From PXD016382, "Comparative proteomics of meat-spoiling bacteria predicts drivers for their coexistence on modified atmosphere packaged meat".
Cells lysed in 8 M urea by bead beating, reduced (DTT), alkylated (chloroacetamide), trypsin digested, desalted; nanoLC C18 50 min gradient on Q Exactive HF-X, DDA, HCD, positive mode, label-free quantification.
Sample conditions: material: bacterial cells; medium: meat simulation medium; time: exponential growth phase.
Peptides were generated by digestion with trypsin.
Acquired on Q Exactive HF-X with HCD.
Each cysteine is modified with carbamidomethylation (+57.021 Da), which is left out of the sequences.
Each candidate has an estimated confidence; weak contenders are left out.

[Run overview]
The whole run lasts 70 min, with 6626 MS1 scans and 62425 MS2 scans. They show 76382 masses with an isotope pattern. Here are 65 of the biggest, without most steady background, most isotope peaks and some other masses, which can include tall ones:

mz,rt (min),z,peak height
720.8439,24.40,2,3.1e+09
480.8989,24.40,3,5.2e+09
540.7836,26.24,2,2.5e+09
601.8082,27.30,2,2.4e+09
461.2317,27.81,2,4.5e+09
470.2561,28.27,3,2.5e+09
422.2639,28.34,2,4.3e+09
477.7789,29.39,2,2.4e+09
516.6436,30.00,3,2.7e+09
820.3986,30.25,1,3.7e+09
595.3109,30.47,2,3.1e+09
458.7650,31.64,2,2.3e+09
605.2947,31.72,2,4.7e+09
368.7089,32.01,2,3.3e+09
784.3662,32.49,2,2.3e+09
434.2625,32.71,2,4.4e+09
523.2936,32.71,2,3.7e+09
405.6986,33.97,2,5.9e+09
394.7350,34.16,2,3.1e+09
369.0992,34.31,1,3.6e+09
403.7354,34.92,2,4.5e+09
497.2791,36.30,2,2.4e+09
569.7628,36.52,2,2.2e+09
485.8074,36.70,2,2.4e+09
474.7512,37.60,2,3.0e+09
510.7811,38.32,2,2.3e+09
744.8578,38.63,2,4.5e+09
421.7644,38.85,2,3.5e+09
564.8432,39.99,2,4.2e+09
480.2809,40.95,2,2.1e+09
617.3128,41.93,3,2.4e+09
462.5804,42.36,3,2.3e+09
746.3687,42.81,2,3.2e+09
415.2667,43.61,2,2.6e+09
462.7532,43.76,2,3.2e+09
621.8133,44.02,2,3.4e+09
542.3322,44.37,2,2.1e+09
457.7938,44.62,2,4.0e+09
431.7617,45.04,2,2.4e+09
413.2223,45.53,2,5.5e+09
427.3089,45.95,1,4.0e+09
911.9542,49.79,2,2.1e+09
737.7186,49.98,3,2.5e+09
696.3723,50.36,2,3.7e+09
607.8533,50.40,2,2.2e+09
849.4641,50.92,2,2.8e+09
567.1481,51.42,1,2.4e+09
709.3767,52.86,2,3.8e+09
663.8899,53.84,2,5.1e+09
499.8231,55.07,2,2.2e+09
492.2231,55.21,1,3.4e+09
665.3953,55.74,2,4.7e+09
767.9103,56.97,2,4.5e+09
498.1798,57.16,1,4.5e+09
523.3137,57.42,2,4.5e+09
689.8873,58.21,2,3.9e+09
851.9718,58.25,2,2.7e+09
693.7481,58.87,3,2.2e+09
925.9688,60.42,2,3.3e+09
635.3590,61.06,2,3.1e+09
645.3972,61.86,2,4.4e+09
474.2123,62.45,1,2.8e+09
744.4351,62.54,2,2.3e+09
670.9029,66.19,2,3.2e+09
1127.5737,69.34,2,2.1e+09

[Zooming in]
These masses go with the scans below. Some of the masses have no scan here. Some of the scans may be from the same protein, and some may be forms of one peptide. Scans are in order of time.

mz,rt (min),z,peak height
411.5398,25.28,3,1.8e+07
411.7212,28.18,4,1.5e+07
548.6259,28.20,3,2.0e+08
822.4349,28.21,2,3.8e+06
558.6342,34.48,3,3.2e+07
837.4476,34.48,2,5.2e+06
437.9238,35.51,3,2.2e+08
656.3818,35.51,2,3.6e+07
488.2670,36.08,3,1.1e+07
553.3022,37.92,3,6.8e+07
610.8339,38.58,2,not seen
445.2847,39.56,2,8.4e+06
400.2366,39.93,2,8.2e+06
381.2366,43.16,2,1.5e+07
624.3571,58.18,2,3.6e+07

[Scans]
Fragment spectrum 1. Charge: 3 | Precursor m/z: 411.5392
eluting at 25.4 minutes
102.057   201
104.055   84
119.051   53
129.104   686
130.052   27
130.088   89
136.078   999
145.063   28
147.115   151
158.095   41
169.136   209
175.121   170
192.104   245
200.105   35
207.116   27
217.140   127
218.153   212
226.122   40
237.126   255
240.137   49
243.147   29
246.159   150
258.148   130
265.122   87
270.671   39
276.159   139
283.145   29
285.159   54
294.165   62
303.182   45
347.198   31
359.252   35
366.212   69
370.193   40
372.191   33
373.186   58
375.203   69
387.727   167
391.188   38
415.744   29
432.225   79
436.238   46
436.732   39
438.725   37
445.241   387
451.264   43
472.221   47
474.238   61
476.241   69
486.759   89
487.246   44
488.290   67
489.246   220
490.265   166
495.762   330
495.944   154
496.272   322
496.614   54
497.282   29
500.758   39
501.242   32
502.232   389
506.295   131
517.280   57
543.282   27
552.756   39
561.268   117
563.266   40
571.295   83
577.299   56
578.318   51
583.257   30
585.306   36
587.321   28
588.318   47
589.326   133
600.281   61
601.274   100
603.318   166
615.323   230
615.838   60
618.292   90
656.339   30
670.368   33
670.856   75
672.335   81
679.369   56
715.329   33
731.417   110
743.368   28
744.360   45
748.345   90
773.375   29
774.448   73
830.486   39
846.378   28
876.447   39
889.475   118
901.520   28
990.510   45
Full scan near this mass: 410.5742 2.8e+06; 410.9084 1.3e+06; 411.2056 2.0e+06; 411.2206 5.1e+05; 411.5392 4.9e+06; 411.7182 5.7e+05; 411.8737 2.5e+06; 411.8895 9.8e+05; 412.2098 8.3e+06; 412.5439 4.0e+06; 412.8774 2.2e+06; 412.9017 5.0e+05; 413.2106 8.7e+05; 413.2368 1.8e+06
Possible identities:
1. TRDELENEAR [low]
2. SREELENEAR [low]
The evidence is split between these peptides.
Source protein: Flotillin family protein (RAK27_01055, A0AAW9JY12), if the peptide is right
Peaks accounted for, assuming the first: imm(E) at 102.06; y1-NH3+ at 158.10; y1+ at 175.12; y2+ at 246.16; b3+ at 373.19; y3+ at 375.20; y4-NH3+ at 472.22; a4+ at 474.24; y4+ at 489.25; b4+ at 502.23; a5+ at 587.32; y5-H2O+ at 600.28; b5+ at 615.32; y5+ at 618.29; b6+ at 744.36

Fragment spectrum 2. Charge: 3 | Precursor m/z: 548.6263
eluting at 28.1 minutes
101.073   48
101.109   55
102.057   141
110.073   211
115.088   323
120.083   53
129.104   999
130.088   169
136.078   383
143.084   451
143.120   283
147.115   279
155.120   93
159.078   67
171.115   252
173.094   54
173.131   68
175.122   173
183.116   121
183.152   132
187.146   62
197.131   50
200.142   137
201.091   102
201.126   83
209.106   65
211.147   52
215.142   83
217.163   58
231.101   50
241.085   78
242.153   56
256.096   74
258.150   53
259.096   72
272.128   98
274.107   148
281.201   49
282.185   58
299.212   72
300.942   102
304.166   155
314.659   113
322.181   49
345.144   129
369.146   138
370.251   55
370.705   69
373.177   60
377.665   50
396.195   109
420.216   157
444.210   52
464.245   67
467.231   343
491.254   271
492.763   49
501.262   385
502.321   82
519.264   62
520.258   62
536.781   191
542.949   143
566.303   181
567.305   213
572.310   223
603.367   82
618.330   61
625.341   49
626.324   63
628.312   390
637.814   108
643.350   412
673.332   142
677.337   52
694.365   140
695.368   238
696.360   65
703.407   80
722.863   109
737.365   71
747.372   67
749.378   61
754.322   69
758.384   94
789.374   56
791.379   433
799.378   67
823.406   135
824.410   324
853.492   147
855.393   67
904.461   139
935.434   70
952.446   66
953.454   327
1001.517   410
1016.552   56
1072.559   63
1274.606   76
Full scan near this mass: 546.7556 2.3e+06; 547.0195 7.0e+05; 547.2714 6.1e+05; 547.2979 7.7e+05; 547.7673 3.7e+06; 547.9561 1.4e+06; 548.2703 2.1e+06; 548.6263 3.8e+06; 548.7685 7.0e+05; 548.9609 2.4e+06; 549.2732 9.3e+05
Possible identities:
1. KAVASDAPIYHASGEK [very high]
Source protein: Fructose-specific PTS transporter subunit EIIC (RAK27_05935, A0AAW9K4L0)
Peaks accounted for: a1+ at 101.11; imm(E) at 102.06; imm(H) at 110.07; y1-H2O+ at 129.10; y1-NH3+ at 130.09; imm(Y) at 136.08; int AV-CO at 143.12; y1+ at 147.12; int AS at 159.08; int AV at 171.12; b2-NH3+ at 183.12; int PI-CO at 183.15; b2+ at 200.14; int HA at 209.11; int PI at 211.15; int AVA at 242.15; int ASD-H2O at 256.10; y2-H2O+ at 258.15; int ASD at 274.11; b3-H2O+ at 281.20; b3-NH3+ at 282.19; b3+ at 299.21; y6++ at 314.66; b7++ at 322.18; int ASDA at 345.14; b4+ at 370.25; b8++ at 370.71; int VASD at 373.18; y7++ at 396.20; y4+ at 420.22; y5+ at 491.25; y9++ at 501.26; y10++ at 536.78; parent-NH3+++ at 542.95; b6+ at 572.31; b7-H2O+ at 625.34; b7-NH3+ at 626.32; y6+ at 628.31; y12++ at 637.81; b7+ at 643.35; y13++ at 673.33; y14++ at 722.86; b15++ at 749.38; y15++ at 758.38; y7+ at 791.38; b9+ at 853.49; y8+ at 904.46; y9+ at 1001.52; b10+ at 1016.55; y10+ at 1072.56; y12+ at 1274.61

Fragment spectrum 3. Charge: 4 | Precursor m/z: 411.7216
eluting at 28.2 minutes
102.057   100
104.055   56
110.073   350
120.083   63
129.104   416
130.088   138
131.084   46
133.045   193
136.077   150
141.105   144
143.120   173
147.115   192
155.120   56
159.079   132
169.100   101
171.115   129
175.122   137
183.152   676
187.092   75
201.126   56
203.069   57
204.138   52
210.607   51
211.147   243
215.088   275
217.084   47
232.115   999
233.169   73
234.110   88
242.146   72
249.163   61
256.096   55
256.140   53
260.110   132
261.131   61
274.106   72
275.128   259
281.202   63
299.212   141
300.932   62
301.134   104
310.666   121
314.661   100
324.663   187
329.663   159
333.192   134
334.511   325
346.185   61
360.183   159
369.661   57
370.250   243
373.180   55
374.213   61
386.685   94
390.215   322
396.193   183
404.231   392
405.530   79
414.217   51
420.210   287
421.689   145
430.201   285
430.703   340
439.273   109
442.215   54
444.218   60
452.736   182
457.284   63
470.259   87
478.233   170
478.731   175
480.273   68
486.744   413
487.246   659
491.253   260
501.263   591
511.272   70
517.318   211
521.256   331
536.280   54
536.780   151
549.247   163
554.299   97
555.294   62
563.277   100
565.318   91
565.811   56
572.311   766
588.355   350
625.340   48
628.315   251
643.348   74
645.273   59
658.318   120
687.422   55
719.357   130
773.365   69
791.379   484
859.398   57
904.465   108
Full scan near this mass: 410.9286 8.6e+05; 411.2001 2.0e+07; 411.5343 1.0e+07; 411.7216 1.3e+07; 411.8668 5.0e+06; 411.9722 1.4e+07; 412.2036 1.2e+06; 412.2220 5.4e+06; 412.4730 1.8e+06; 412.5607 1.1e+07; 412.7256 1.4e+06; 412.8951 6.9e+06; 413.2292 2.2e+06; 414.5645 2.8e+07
Same neutral mass as scan 2, at another charge and at about the same time. Shared peaks include scan 2's y5+, y6+, y6++, y7+, y7++, y8+, y9++ and y10++.
Possible identities:
1. KAVASDAPIYHASGEK [very high]
Source protein: Fructose-specific PTS transporter subunit EIIC (RAK27_05935, A0AAW9K4L0)
Peaks accounted for: imm(E) at 102.06; imm(H) at 110.07; y1-H2O+ at 129.10; y1-NH3+ at 130.09; imm(Y) at 136.08; b3-H2O++ at 141.11; y1+ at 147.12; int ASD-H2O at 256.10; int ASD at 274.11; b3-H2O+ at 281.20; b3+ at 299.21; y6++ at 314.66; y9+++ at 334.51; b4+ at 370.25; int VASD at 373.18; int PIY at 374.21; y7++ at 396.19; int IYH at 414.22; y4+ at 420.21; b5-H2O+ at 439.27; y8-NH3++ at 444.22; y8++ at 452.74; b5+ at 457.28; y5+ at 491.25; y9++ at 501.26; int PIYH at 511.27; y10++ at 536.78; b6-H2O+ at 554.30; b6+ at 572.31; b7-H2O+ at 625.34; y6+ at 628.32; b7+ at 643.35; y7-H2O+ at 773.37; y7+ at 791.38; y8+ at 904.47
Likely co-fragmented peptide: CVLSNHMSQR (3+), giving y1+ at 175.12; b2+ at 260.11; y3+ at 390.22; y4+ at 521.26; y5+ at 658.32; y7+ at 859.40

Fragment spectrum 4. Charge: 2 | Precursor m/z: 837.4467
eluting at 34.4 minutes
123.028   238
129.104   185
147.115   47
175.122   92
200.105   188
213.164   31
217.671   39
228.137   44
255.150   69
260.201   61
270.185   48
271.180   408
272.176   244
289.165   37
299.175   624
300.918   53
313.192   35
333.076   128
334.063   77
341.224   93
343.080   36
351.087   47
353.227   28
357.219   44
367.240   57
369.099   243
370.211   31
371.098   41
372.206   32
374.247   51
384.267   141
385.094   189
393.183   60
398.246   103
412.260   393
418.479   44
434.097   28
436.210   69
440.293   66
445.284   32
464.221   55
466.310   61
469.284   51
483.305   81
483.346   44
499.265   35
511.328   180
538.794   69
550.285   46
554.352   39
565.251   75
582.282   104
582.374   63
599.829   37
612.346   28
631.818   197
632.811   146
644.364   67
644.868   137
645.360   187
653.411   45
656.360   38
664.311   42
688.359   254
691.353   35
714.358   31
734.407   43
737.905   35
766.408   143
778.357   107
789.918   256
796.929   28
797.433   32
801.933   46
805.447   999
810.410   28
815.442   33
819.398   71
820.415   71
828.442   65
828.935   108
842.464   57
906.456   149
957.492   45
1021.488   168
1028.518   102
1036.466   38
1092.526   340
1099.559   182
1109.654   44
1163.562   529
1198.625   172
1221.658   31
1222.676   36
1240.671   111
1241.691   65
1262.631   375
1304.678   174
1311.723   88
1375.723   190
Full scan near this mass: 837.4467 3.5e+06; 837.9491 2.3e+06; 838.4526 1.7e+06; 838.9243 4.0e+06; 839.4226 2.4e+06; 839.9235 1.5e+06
Possible identities:
1. AAGVIVAADKNVEM[Oxidation]NR [very high]
Source protein: Fructose-specific PTS transporter subunit EIIC (RAK27_05935, A0AAW9K4L0)
Peaks accounted for: y1+ at 175.12; b3+ at 200.11; int AGV at 228.14; int GVI at 270.19; a4+ at 271.18; y2+ at 289.17; b4+ at 299.18; int AGVI at 341.22; y3-CH4SO+ at 372.21; a5+ at 384.27; b5+ at 412.26; y3+ at 436.21; b6+ at 511.33; y10-CH4SO++ at 550.29; y4+ at 565.25; y10++ at 582.28; b7+ at 582.37; y11++ at 631.82; b8+ at 653.41; y12-CH4SO++ at 656.36; y5+ at 664.31; y12++ at 688.36; y6-CH4SO+ at 714.36; y14-CH4SO++ at 734.41; y13++ at 737.91; y14++ at 766.41; y6+ at 778.36; y15++ at 801.93; parent-CH4SO++ at 805.45; parent-H2O++ at 828.44; parent-NH3++ at 828.94; y7+ at 906.46; y8-CH4SO+ at 957.49; y8+ at 1021.49; y9-CH4SO+ at 1028.52; y9+ at 1092.53; y10-CH4SO+ at 1099.56; b12+ at 1109.65; y10+ at 1163.56; y11-CH4SO+ at 1198.63; b13-NH3+ at 1221.66; y11+ at 1262.63; y12-CH4SO+ at 1311.72; y12+ at 1375.72

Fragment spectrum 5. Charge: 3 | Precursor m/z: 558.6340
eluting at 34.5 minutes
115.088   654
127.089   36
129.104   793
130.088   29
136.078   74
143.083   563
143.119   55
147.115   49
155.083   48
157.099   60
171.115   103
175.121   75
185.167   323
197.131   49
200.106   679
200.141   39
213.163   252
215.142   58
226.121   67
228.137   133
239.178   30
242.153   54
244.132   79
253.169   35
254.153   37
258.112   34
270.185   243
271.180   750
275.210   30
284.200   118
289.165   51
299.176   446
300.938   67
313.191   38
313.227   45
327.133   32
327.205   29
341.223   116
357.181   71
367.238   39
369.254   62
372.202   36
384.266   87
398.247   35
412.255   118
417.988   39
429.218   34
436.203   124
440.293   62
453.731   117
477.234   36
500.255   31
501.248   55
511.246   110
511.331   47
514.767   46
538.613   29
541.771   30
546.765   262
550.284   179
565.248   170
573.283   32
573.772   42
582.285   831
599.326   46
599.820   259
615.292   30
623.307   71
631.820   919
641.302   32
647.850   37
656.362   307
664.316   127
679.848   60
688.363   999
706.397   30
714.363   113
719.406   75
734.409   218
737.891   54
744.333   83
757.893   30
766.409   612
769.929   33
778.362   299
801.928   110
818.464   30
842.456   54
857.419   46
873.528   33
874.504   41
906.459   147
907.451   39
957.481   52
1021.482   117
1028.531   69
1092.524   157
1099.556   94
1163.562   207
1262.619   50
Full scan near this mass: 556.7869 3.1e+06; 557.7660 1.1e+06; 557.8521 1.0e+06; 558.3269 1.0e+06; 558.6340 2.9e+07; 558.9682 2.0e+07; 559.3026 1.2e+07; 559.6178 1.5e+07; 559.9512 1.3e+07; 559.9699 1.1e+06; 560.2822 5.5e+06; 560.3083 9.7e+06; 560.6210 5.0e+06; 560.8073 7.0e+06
Same neutral mass as scan 4, at another charge and at about the same time. Shared peaks include that scan's y9+, y10+, y10++, y11++, y12++, y13++, y14++ and y15++.
Possible identities:
1. AAGVIVAADKNVEM[Oxidation]NR [very high]
Source protein: Fructose-specific PTS transporter subunit EIIC (RAK27_05935, A0AAW9K4L0)
Peaks accounted for: a2+ at 115.09; int GV-CO at 129.10; b2+ at 143.08; int VA-CO at 143.12; int GV at 157.10; int VA at 171.12; y1+ at 175.12; int VI-CO at 185.17; b3+ at 200.11; int VI at 213.16; int AGV at 228.14; int VAA at 242.15; int DK at 244.13; int AAD at 258.11; int GVI at 270.19; a4+ at 271.18; int IVA at 284.20; y2+ at 289.17; b4+ at 299.18; int AGVI at 341.22; int VAAD at 357.18; int GVIV at 369.25; y3-CH4SO+ at 372.20; int ADKN at 429.22; y3+ at 436.20; y7++ at 453.73; y4-CH4SO+ at 501.25; y8++ at 511.25; b6+ at 511.33; y9-CH4SO++ at 514.77; y9++ at 546.77; y10-CH4SO++ at 550.28; y4+ at 565.25; y10-H2O++ at 573.28; y10-NH3++ at 573.77; y10++ at 582.29; y11-CH4SO++ at 599.82; y11-NH3++ at 623.31; y11++ at 631.82; y12-CH4SO++ at 656.36; y5+ at 664.32; y12-NH3++ at 679.85; y12++ at 688.36; y6-CH4SO+ at 714.36; y14-CH4SO++ at 734.41; y13++ at 737.89; y14-NH3++ at 757.89; y14++ at 766.41; y15-CH4SO++ at 769.93; y6+ at 778.36; y15++ at 801.93; y7-CH4SO+ at 842.46; y7+ at 906.46; y8-CH4SO+ at 957.48; y8+ at 1021.48; y9-CH4SO+ at 1028.53; y9+ at 1092.52; y10+ at 1163.56
Likely co-fragmented peptide: RGNTGEELVTLDDKK (3+), giving y1+ at 147.12; y2+ at 275.21; b6+ at 615.29; y6+ at 719.41; b7+ at 744.33; b8+ at 857.42

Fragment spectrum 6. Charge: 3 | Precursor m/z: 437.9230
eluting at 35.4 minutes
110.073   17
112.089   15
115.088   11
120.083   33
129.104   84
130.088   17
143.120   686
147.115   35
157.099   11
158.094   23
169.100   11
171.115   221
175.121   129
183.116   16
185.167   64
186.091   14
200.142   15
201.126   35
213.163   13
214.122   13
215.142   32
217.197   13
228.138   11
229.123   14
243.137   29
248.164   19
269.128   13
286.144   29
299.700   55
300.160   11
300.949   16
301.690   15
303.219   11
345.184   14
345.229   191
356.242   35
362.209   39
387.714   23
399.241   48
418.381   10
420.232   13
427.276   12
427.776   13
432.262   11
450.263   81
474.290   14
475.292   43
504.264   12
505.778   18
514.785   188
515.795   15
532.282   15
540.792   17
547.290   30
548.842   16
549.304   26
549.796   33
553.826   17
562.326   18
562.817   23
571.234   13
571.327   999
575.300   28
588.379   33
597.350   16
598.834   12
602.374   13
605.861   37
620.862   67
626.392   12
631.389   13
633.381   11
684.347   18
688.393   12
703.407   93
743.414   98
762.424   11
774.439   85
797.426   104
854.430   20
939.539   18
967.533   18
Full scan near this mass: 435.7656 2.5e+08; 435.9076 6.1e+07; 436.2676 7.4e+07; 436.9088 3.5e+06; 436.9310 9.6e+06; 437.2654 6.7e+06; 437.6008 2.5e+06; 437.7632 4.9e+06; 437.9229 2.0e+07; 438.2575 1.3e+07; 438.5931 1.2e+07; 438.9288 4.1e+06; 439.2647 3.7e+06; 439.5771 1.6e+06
Possible identities:
1. AVLERPVSDGIR [very high]
Source protein: Fructose-specific PTS transporter subunit EIIC (RAK27_05935, A0AAW9K4L0)
Peaks accounted for: imm(R-NH3) at 112.09; a2+ at 143.12; y1-NH3+ at 158.09; b2+ at 171.12; y1+ at 175.12; int VL-CO at 185.17; int VL at 213.16; int LE-CO at 215.14; int LE at 243.14; int DGI at 286.14; y3+ at 345.23; int LER at 399.24; y8++ at 450.26; b10-NH3++ at 504.26; y9-H2O++ at 505.78; y9++ at 514.79; y5+ at 547.29; y10-H2O++ at 562.33; y10-NH3++ at 562.82; y10++ at 571.33; y11++ at 620.86; y7+ at 743.41; a9+ at 939.54; b9+ at 967.53

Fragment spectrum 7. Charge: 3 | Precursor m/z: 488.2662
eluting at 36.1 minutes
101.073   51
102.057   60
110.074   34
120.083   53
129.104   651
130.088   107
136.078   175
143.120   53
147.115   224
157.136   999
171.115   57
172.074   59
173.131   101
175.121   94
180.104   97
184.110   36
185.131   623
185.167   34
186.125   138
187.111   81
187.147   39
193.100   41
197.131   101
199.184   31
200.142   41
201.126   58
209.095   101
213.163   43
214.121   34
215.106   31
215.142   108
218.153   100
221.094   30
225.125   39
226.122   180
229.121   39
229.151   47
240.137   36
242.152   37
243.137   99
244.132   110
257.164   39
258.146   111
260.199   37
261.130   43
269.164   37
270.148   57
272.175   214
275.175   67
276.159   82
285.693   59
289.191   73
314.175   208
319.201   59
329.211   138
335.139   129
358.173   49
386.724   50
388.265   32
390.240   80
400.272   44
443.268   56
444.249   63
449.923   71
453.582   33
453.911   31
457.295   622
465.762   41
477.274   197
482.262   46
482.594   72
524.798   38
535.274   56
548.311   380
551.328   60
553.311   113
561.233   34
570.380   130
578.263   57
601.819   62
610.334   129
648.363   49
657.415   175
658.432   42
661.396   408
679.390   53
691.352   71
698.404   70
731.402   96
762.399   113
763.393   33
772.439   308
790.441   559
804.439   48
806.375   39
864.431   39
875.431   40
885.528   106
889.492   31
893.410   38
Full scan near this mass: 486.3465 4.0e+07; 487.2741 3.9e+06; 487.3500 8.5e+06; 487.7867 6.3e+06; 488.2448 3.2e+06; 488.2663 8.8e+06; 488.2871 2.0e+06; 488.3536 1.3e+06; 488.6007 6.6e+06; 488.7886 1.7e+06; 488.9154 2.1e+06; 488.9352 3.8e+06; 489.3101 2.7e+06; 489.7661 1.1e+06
Possible identities:
1. DKNGYLDSLGKPR [very high]
Source protein: Flotillin family protein (RAK27_01055, A0AAW9JY12)
Peaks accounted for: imm(Y) at 136.08; y1+ at 175.12; b2-H2O+ at 226.12; y4++ at 229.15; int SLG-H2O at 240.14; b2+ at 244.13; int SLG at 258.15; y2+ at 272.18; y5++ at 285.69; y6++ at 329.21; int NGY at 335.14; b3+ at 358.17; y7++ at 386.72; y3+ at 400.27; y8++ at 443.27; y12+++ at 449.92; y4+ at 457.30; parent-H2O+++ at 482.26; parent-NH3+++ at 482.59; y9++ at 524.80; y10++ at 553.31; b5-NH3+ at 561.23; y5+ at 570.38; b5+ at 578.26; y11-NH3++ at 601.82; y11++ at 610.33; y6+ at 657.42; b6+ at 691.35; y7+ at 772.44; b7+ at 806.38; y8+ at 885.53; b8+ at 893.41

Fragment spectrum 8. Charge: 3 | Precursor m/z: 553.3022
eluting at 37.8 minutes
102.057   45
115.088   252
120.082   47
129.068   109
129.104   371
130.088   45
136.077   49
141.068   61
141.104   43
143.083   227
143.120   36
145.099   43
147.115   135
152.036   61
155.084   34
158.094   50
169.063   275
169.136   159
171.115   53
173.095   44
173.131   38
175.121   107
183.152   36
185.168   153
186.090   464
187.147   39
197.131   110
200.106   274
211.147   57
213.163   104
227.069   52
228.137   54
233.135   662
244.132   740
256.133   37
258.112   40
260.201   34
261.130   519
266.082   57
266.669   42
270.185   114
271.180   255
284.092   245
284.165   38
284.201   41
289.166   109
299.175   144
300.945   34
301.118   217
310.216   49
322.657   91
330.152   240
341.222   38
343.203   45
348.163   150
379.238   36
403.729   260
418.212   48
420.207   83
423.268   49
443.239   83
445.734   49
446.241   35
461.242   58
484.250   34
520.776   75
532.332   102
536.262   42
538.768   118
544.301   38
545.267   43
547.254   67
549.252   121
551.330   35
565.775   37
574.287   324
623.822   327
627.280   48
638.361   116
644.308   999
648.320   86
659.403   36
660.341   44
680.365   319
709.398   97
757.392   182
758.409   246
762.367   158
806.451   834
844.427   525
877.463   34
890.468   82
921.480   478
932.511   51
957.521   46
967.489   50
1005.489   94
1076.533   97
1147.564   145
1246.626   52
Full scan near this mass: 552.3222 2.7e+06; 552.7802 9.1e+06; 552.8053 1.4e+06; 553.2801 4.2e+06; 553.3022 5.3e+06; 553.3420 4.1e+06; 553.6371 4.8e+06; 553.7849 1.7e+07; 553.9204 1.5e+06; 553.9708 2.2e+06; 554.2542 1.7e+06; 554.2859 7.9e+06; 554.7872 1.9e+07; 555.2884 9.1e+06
Compared with scan 4, this peptide measures about 15.99 Da lighter. Recurring here: that scan's b3+, b4+, y1+ and y2+. Shifted by that mass: that scan's y3+ to 420.21, y4+ to 549.25, y5+ to 648.32, y6+ to 762.37, y7+ to 890.47.
Possible identities:
1. AAGVIVAADKNVEMNR [very high]
Source protein: Fructose-specific PTS transporter subunit EIIC (RAK27_05935, A0AAW9K4L0)
Peaks accounted for: imm(E) at 102.06; a2+ at 115.09; b2+ at 143.08; y1-NH3+ at 158.09; y1+ at 175.12; b3+ at 200.11; int AGV at 228.14; int AAD at 258.11; int GVI at 270.19; a4+ at 271.18; int IVA at 284.20; y2+ at 289.17; b4+ at 299.18; int AGVI at 341.22; y3+ at 420.21; y7++ at 445.73; y9++ at 538.77; y4+ at 549.25; y10-NH3++ at 565.78; y10++ at 574.29; y11++ at 623.82; y5+ at 648.32; y12++ at 680.37; y14++ at 758.41; y6+ at 762.37; y7+ at 890.47; y8+ at 1005.49; y9+ at 1076.53; y10+ at 1147.56
Likely co-fragmented peptide: GQDPASQYLK (2+), giving y1+ at 147.12; b2+ at 186.09; y2+ at 260.20; b3+ at 301.12; y3+ at 423.27; y4+ at 551.33; y5+ at 638.36; y6+ at 709.40; y7+ at 806.45; y8+ at 921.48

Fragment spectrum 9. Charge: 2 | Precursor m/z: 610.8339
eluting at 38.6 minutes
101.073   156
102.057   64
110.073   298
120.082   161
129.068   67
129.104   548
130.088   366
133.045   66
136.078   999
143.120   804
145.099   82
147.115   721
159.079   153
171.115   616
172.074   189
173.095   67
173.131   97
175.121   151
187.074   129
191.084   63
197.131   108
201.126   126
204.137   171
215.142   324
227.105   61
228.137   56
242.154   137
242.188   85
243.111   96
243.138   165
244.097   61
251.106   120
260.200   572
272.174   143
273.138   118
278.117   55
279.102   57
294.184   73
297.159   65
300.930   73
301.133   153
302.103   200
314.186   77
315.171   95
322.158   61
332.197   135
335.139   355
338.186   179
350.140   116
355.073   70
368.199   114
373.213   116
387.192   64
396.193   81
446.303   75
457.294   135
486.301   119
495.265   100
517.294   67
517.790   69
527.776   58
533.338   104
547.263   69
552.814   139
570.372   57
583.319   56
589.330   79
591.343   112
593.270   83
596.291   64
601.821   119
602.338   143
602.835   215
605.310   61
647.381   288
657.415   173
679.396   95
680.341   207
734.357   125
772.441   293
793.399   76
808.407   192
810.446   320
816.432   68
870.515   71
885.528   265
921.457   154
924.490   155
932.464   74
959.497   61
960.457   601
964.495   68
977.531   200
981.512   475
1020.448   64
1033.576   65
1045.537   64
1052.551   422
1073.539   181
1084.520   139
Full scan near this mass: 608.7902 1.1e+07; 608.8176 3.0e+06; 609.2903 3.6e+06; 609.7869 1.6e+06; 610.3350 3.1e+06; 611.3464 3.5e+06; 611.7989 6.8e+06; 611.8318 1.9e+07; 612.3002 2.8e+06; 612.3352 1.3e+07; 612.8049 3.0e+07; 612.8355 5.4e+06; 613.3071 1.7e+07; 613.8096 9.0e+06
Possible identities:
1. NGYLDSLGKPR isolated at M+1 [high]
Source protein: Flotillin family protein (RAK27_01055, A0AAW9JY12)
Peaks accounted for: imm(Y) at 136.08; b2+ at 172.07; y1+ at 175.12; y2+ at 272.17; b3+ at 335.14; y4+ at 457.29; parent-NH3++ at 601.82; y6+ at 657.42; y7+ at 772.44; y8+ at 885.53; b10+ at 1045.54

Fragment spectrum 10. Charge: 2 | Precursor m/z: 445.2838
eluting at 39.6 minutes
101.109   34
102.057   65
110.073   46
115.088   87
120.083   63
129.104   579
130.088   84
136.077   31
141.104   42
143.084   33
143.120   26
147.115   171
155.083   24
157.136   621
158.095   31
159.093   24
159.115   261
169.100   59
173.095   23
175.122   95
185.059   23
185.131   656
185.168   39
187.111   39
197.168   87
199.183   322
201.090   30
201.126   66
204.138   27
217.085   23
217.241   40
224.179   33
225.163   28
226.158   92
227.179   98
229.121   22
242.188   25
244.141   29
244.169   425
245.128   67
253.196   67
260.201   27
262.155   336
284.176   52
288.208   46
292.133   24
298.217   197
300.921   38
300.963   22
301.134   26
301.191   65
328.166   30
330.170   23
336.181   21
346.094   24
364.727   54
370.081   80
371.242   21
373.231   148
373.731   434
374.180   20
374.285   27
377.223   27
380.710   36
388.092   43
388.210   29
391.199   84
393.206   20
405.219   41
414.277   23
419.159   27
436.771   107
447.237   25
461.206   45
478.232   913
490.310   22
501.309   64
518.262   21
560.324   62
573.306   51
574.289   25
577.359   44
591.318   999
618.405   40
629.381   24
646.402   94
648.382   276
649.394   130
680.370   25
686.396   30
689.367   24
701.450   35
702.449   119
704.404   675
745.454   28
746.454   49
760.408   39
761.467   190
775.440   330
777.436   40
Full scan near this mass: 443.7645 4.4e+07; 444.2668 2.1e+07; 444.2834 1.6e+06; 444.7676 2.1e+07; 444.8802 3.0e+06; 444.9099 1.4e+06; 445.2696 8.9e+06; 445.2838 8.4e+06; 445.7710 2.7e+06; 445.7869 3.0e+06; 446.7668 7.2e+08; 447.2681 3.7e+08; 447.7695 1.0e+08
Possible identities:
1. KLFSGLPK [high]
Source protein: Fructose-specific PTS transporter subunit EIIC (RAK27_05935, A0AAW9K4L0)
Peaks accounted for: a1+ at 101.11; imm(F) at 120.08; y1-H2O+ at 129.10; y1-NH3+ at 130.09; y1+ at 147.12; b2-H2O+ at 224.18; b2-NH3+ at 225.16; y2-H2O+ at 226.16; b2+ at 242.19; y2+ at 244.17; y4+ at 414.28; parent-NH3++ at 436.77; y5+ at 501.31; a6+ at 618.41; b6+ at 646.40; y6+ at 648.38; y7+ at 761.47

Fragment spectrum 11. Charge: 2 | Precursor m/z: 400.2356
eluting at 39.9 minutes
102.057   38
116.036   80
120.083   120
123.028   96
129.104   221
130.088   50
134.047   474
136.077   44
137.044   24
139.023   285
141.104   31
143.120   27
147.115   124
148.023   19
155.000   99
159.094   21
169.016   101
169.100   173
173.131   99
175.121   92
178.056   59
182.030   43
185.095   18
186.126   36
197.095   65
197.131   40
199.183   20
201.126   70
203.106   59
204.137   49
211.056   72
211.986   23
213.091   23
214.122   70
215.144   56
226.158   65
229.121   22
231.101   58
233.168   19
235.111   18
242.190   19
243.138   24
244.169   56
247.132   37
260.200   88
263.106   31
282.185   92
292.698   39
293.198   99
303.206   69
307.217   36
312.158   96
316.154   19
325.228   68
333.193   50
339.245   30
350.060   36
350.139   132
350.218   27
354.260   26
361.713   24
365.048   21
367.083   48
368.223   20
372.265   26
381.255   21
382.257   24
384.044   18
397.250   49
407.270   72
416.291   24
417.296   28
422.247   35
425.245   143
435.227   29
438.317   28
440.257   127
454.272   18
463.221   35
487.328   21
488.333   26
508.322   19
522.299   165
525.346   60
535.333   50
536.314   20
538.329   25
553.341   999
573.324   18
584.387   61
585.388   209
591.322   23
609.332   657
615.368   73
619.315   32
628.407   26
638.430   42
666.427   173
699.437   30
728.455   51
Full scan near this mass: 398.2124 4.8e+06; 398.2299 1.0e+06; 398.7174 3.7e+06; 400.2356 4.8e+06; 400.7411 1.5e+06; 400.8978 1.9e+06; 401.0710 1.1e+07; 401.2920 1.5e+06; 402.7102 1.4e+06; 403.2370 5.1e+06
Possible identities:
1. KPVDLID [very high]
Source protein: Fructose-specific PTS transporter subunit EIIC (RAK27_05935, A0AAW9K4L0)
Peaks accounted for: y1-H2O+ at 116.04; y1+ at 134.05; b2+ at 226.16; y2-H2O+ at 229.12; y2+ at 247.13; b3-H2O+ at 307.22; int PVD at 312.16; b3+ at 325.23; b4-H2O+ at 422.25; int PVDL at 425.25; b4+ at 440.26; a5+ at 525.35; b5-H2O+ at 535.33; b5-NH3+ at 536.31; int PVDLI at 538.33; b5+ at 553.34; a6+ at 638.43; b6+ at 666.43

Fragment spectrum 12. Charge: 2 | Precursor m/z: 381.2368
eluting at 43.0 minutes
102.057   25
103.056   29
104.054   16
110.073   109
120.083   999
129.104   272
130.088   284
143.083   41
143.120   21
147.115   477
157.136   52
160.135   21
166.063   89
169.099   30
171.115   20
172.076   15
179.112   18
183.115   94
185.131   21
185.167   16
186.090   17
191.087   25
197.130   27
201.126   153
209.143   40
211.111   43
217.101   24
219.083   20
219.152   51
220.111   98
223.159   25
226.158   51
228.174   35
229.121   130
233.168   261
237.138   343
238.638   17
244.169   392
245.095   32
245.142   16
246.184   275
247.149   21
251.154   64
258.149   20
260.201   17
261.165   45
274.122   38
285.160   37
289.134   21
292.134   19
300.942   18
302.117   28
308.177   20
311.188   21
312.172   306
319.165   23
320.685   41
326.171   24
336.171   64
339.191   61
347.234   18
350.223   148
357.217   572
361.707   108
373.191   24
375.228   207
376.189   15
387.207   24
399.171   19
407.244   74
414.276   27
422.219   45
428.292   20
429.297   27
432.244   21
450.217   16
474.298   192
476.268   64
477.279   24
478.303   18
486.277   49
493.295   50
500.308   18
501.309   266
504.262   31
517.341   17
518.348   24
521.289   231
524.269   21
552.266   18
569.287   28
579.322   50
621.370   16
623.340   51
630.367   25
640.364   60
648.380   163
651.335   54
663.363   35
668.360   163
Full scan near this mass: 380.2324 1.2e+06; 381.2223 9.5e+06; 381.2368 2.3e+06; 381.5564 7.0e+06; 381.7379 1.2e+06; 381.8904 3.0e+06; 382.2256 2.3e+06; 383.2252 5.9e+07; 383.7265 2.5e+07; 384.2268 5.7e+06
Against scan 10, this peptide measures about 128.09 Da lighter. The peaks in common include scan 10's y1+, y2+, y4+, y5+ and y6+.
Possible identities:
1. LFSGLPK [moderate]
Source protein: Fructose-specific PTS transporter subunit EIIC (RAK27_05935, A0AAW9K4L0), if the peptide is right
Peaks accounted for: imm(F) at 120.08; y1-H2O+ at 129.10; y1-NH3+ at 130.09; y1+ at 147.12; y2-H2O+ at 226.16; a2+ at 233.17; y2+ at 244.17; int SGL at 258.15; b2+ at 261.17; int FSG-H2O at 274.12; int FSG at 292.13; b4-H2O+ at 387.21; y4+ at 414.28; y5+ at 501.31; y6-H2O+ at 630.37; y6+ at 648.38
Likely co-fragmented peptide: VHLGNFVEVK (3+), giving b2+ at 237.14; y2+ at 246.18; b3+ at 350.22; y3+ at 375.23; b4+ at 407.24; y4+ at 474.30; b5+ at 521.29; y5+ at 621.37; b6+ at 668.36

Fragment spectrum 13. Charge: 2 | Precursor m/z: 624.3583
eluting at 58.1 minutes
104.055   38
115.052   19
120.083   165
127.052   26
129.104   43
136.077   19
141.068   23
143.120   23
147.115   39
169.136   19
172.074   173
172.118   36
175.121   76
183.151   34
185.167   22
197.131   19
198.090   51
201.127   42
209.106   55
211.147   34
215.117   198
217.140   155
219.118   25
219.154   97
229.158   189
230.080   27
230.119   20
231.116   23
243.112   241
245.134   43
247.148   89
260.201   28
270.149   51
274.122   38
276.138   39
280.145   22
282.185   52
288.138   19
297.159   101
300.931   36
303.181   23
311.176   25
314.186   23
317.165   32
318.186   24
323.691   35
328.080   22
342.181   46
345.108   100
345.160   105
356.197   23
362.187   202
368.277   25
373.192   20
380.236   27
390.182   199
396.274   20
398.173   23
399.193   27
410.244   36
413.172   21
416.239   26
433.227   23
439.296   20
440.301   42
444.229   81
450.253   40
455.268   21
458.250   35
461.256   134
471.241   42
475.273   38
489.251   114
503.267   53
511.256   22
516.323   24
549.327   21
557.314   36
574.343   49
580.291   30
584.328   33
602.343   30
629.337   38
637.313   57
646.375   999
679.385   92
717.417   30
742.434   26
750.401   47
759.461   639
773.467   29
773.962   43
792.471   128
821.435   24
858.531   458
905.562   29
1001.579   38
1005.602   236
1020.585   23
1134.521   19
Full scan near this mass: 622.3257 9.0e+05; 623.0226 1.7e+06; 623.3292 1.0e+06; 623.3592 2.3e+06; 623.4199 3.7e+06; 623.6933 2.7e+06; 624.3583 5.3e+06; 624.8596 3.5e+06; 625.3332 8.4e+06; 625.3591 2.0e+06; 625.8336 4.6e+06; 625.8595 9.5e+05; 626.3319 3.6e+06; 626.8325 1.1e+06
Possible identities:
1. GGGAFVLPVFQR [very high]
Source protein: Flotillin family protein (RAK27_01055, A0AAW9JY12)
Peaks accounted for: b2+ at 115.05; imm(F) at 120.08; int PV-CO at 169.14; b3+ at 172.07; y1+ at 175.12; int LP-CO at 183.15; int PV at 197.13; int LP at 211.15; a4+ at 215.12; int AF at 219.12; int FV-CO at 219.15; b4+ at 243.11; int FV at 247.15; int FQ at 276.14; y2+ at 303.18; int AFV at 318.19; a5+ at 362.19; y6++ at 380.24; b5+ at 390.18; y3-NH3+ at 433.23; y3+ at 450.25; a6+ at 461.26; b6-H2O+ at 471.24; b6+ at 489.25; y4+ at 549.33; a7+ at 574.34; b7-H2O+ at 584.33; b7+ at 602.34; y5+ at 646.38; y6-NH3+ at 742.43; y6+ at 759.46; y7+ at 858.53; y8+ at 1005.60
Likely co-fragmented peptide: DNDILYVLER (2+), giving b2+ at 230.08; b3+ at 345.11; y4+ at 516.32; y5+ at 679.39; y6+ at 792.47; y7+ at 905.56; y8+ at 1020.59

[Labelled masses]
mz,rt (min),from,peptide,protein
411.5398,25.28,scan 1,TRDELENEAR (only a guess),"Flotillin family protein (A0AAW9JY12), if the peptide is right"
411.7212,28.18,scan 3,KAVASDAPIYHASGEK,Fructose-specific PTS transporter subunit EIIC (A0AAW9K4L0)
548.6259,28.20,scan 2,KAVASDAPIYHASGEK,Fructose-specific PTS transporter subunit EIIC (A0AAW9K4L0)
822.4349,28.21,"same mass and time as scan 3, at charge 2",KAVASDAPIYHASGEK,Fructose-specific PTS transporter subunit EIIC (A0AAW9K4L0)
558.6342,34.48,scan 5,AAGVIVAADKNVEM[Oxidation]NR,Fructose-specific PTS transporter subunit EIIC (A0AAW9K4L0)
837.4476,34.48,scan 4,AAGVIVAADKNVEM[Oxidation]NR,Fructose-specific PTS transporter subunit EIIC (A0AAW9K4L0)
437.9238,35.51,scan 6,AVLERPVSDGIR,Fructose-specific PTS transporter subunit EIIC (A0AAW9K4L0)
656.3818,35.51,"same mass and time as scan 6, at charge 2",AVLERPVSDGIR,Fructose-specific PTS transporter subunit EIIC (A0AAW9K4L0)
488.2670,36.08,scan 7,DKNGYLDSLGKPR,Flotillin family protein (A0AAW9JY12)
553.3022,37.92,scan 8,AAGVIVAADKNVEMNR,Fructose-specific PTS transporter subunit EIIC (A0AAW9K4L0)
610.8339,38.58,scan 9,NGYLDSLGKPR isolated at M+1,Flotillin family protein (A0AAW9JY12)
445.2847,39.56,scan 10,KLFSGLPK,Fructose-specific PTS transporter subunit EIIC (A0AAW9K4L0)
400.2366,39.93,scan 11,KPVDLID,Fructose-specific PTS transporter subunit EIIC (A0AAW9K4L0)
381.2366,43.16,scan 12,LFSGLPK (uncertain),"Fructose-specific PTS transporter subunit EIIC (A0AAW9K4L0), if the peptide is right"
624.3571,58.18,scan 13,GGGAFVLPVFQR,Flotillin family protein (A0AAW9JY12)

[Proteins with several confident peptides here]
- Scans 2, 3, 4, 5, 6, 8, 10 and 11: 5 peptides of Fructose-specific PTS transporter subunit EIIC (RAK27_05935, A0AAW9K4L0). These scans cover residues 229-244, 249-260, 268-283, 406-413 and 623-629 of its 629 residues. Scan 12 may belong here too.
- Scans 7, 9 and 13: 3 peptides of Flotillin family protein (RAK27_01055, A0AAW9JY12). These scans cover residues 59-70 and 188-200 of its 485 residues. Scan 1 may belong here too.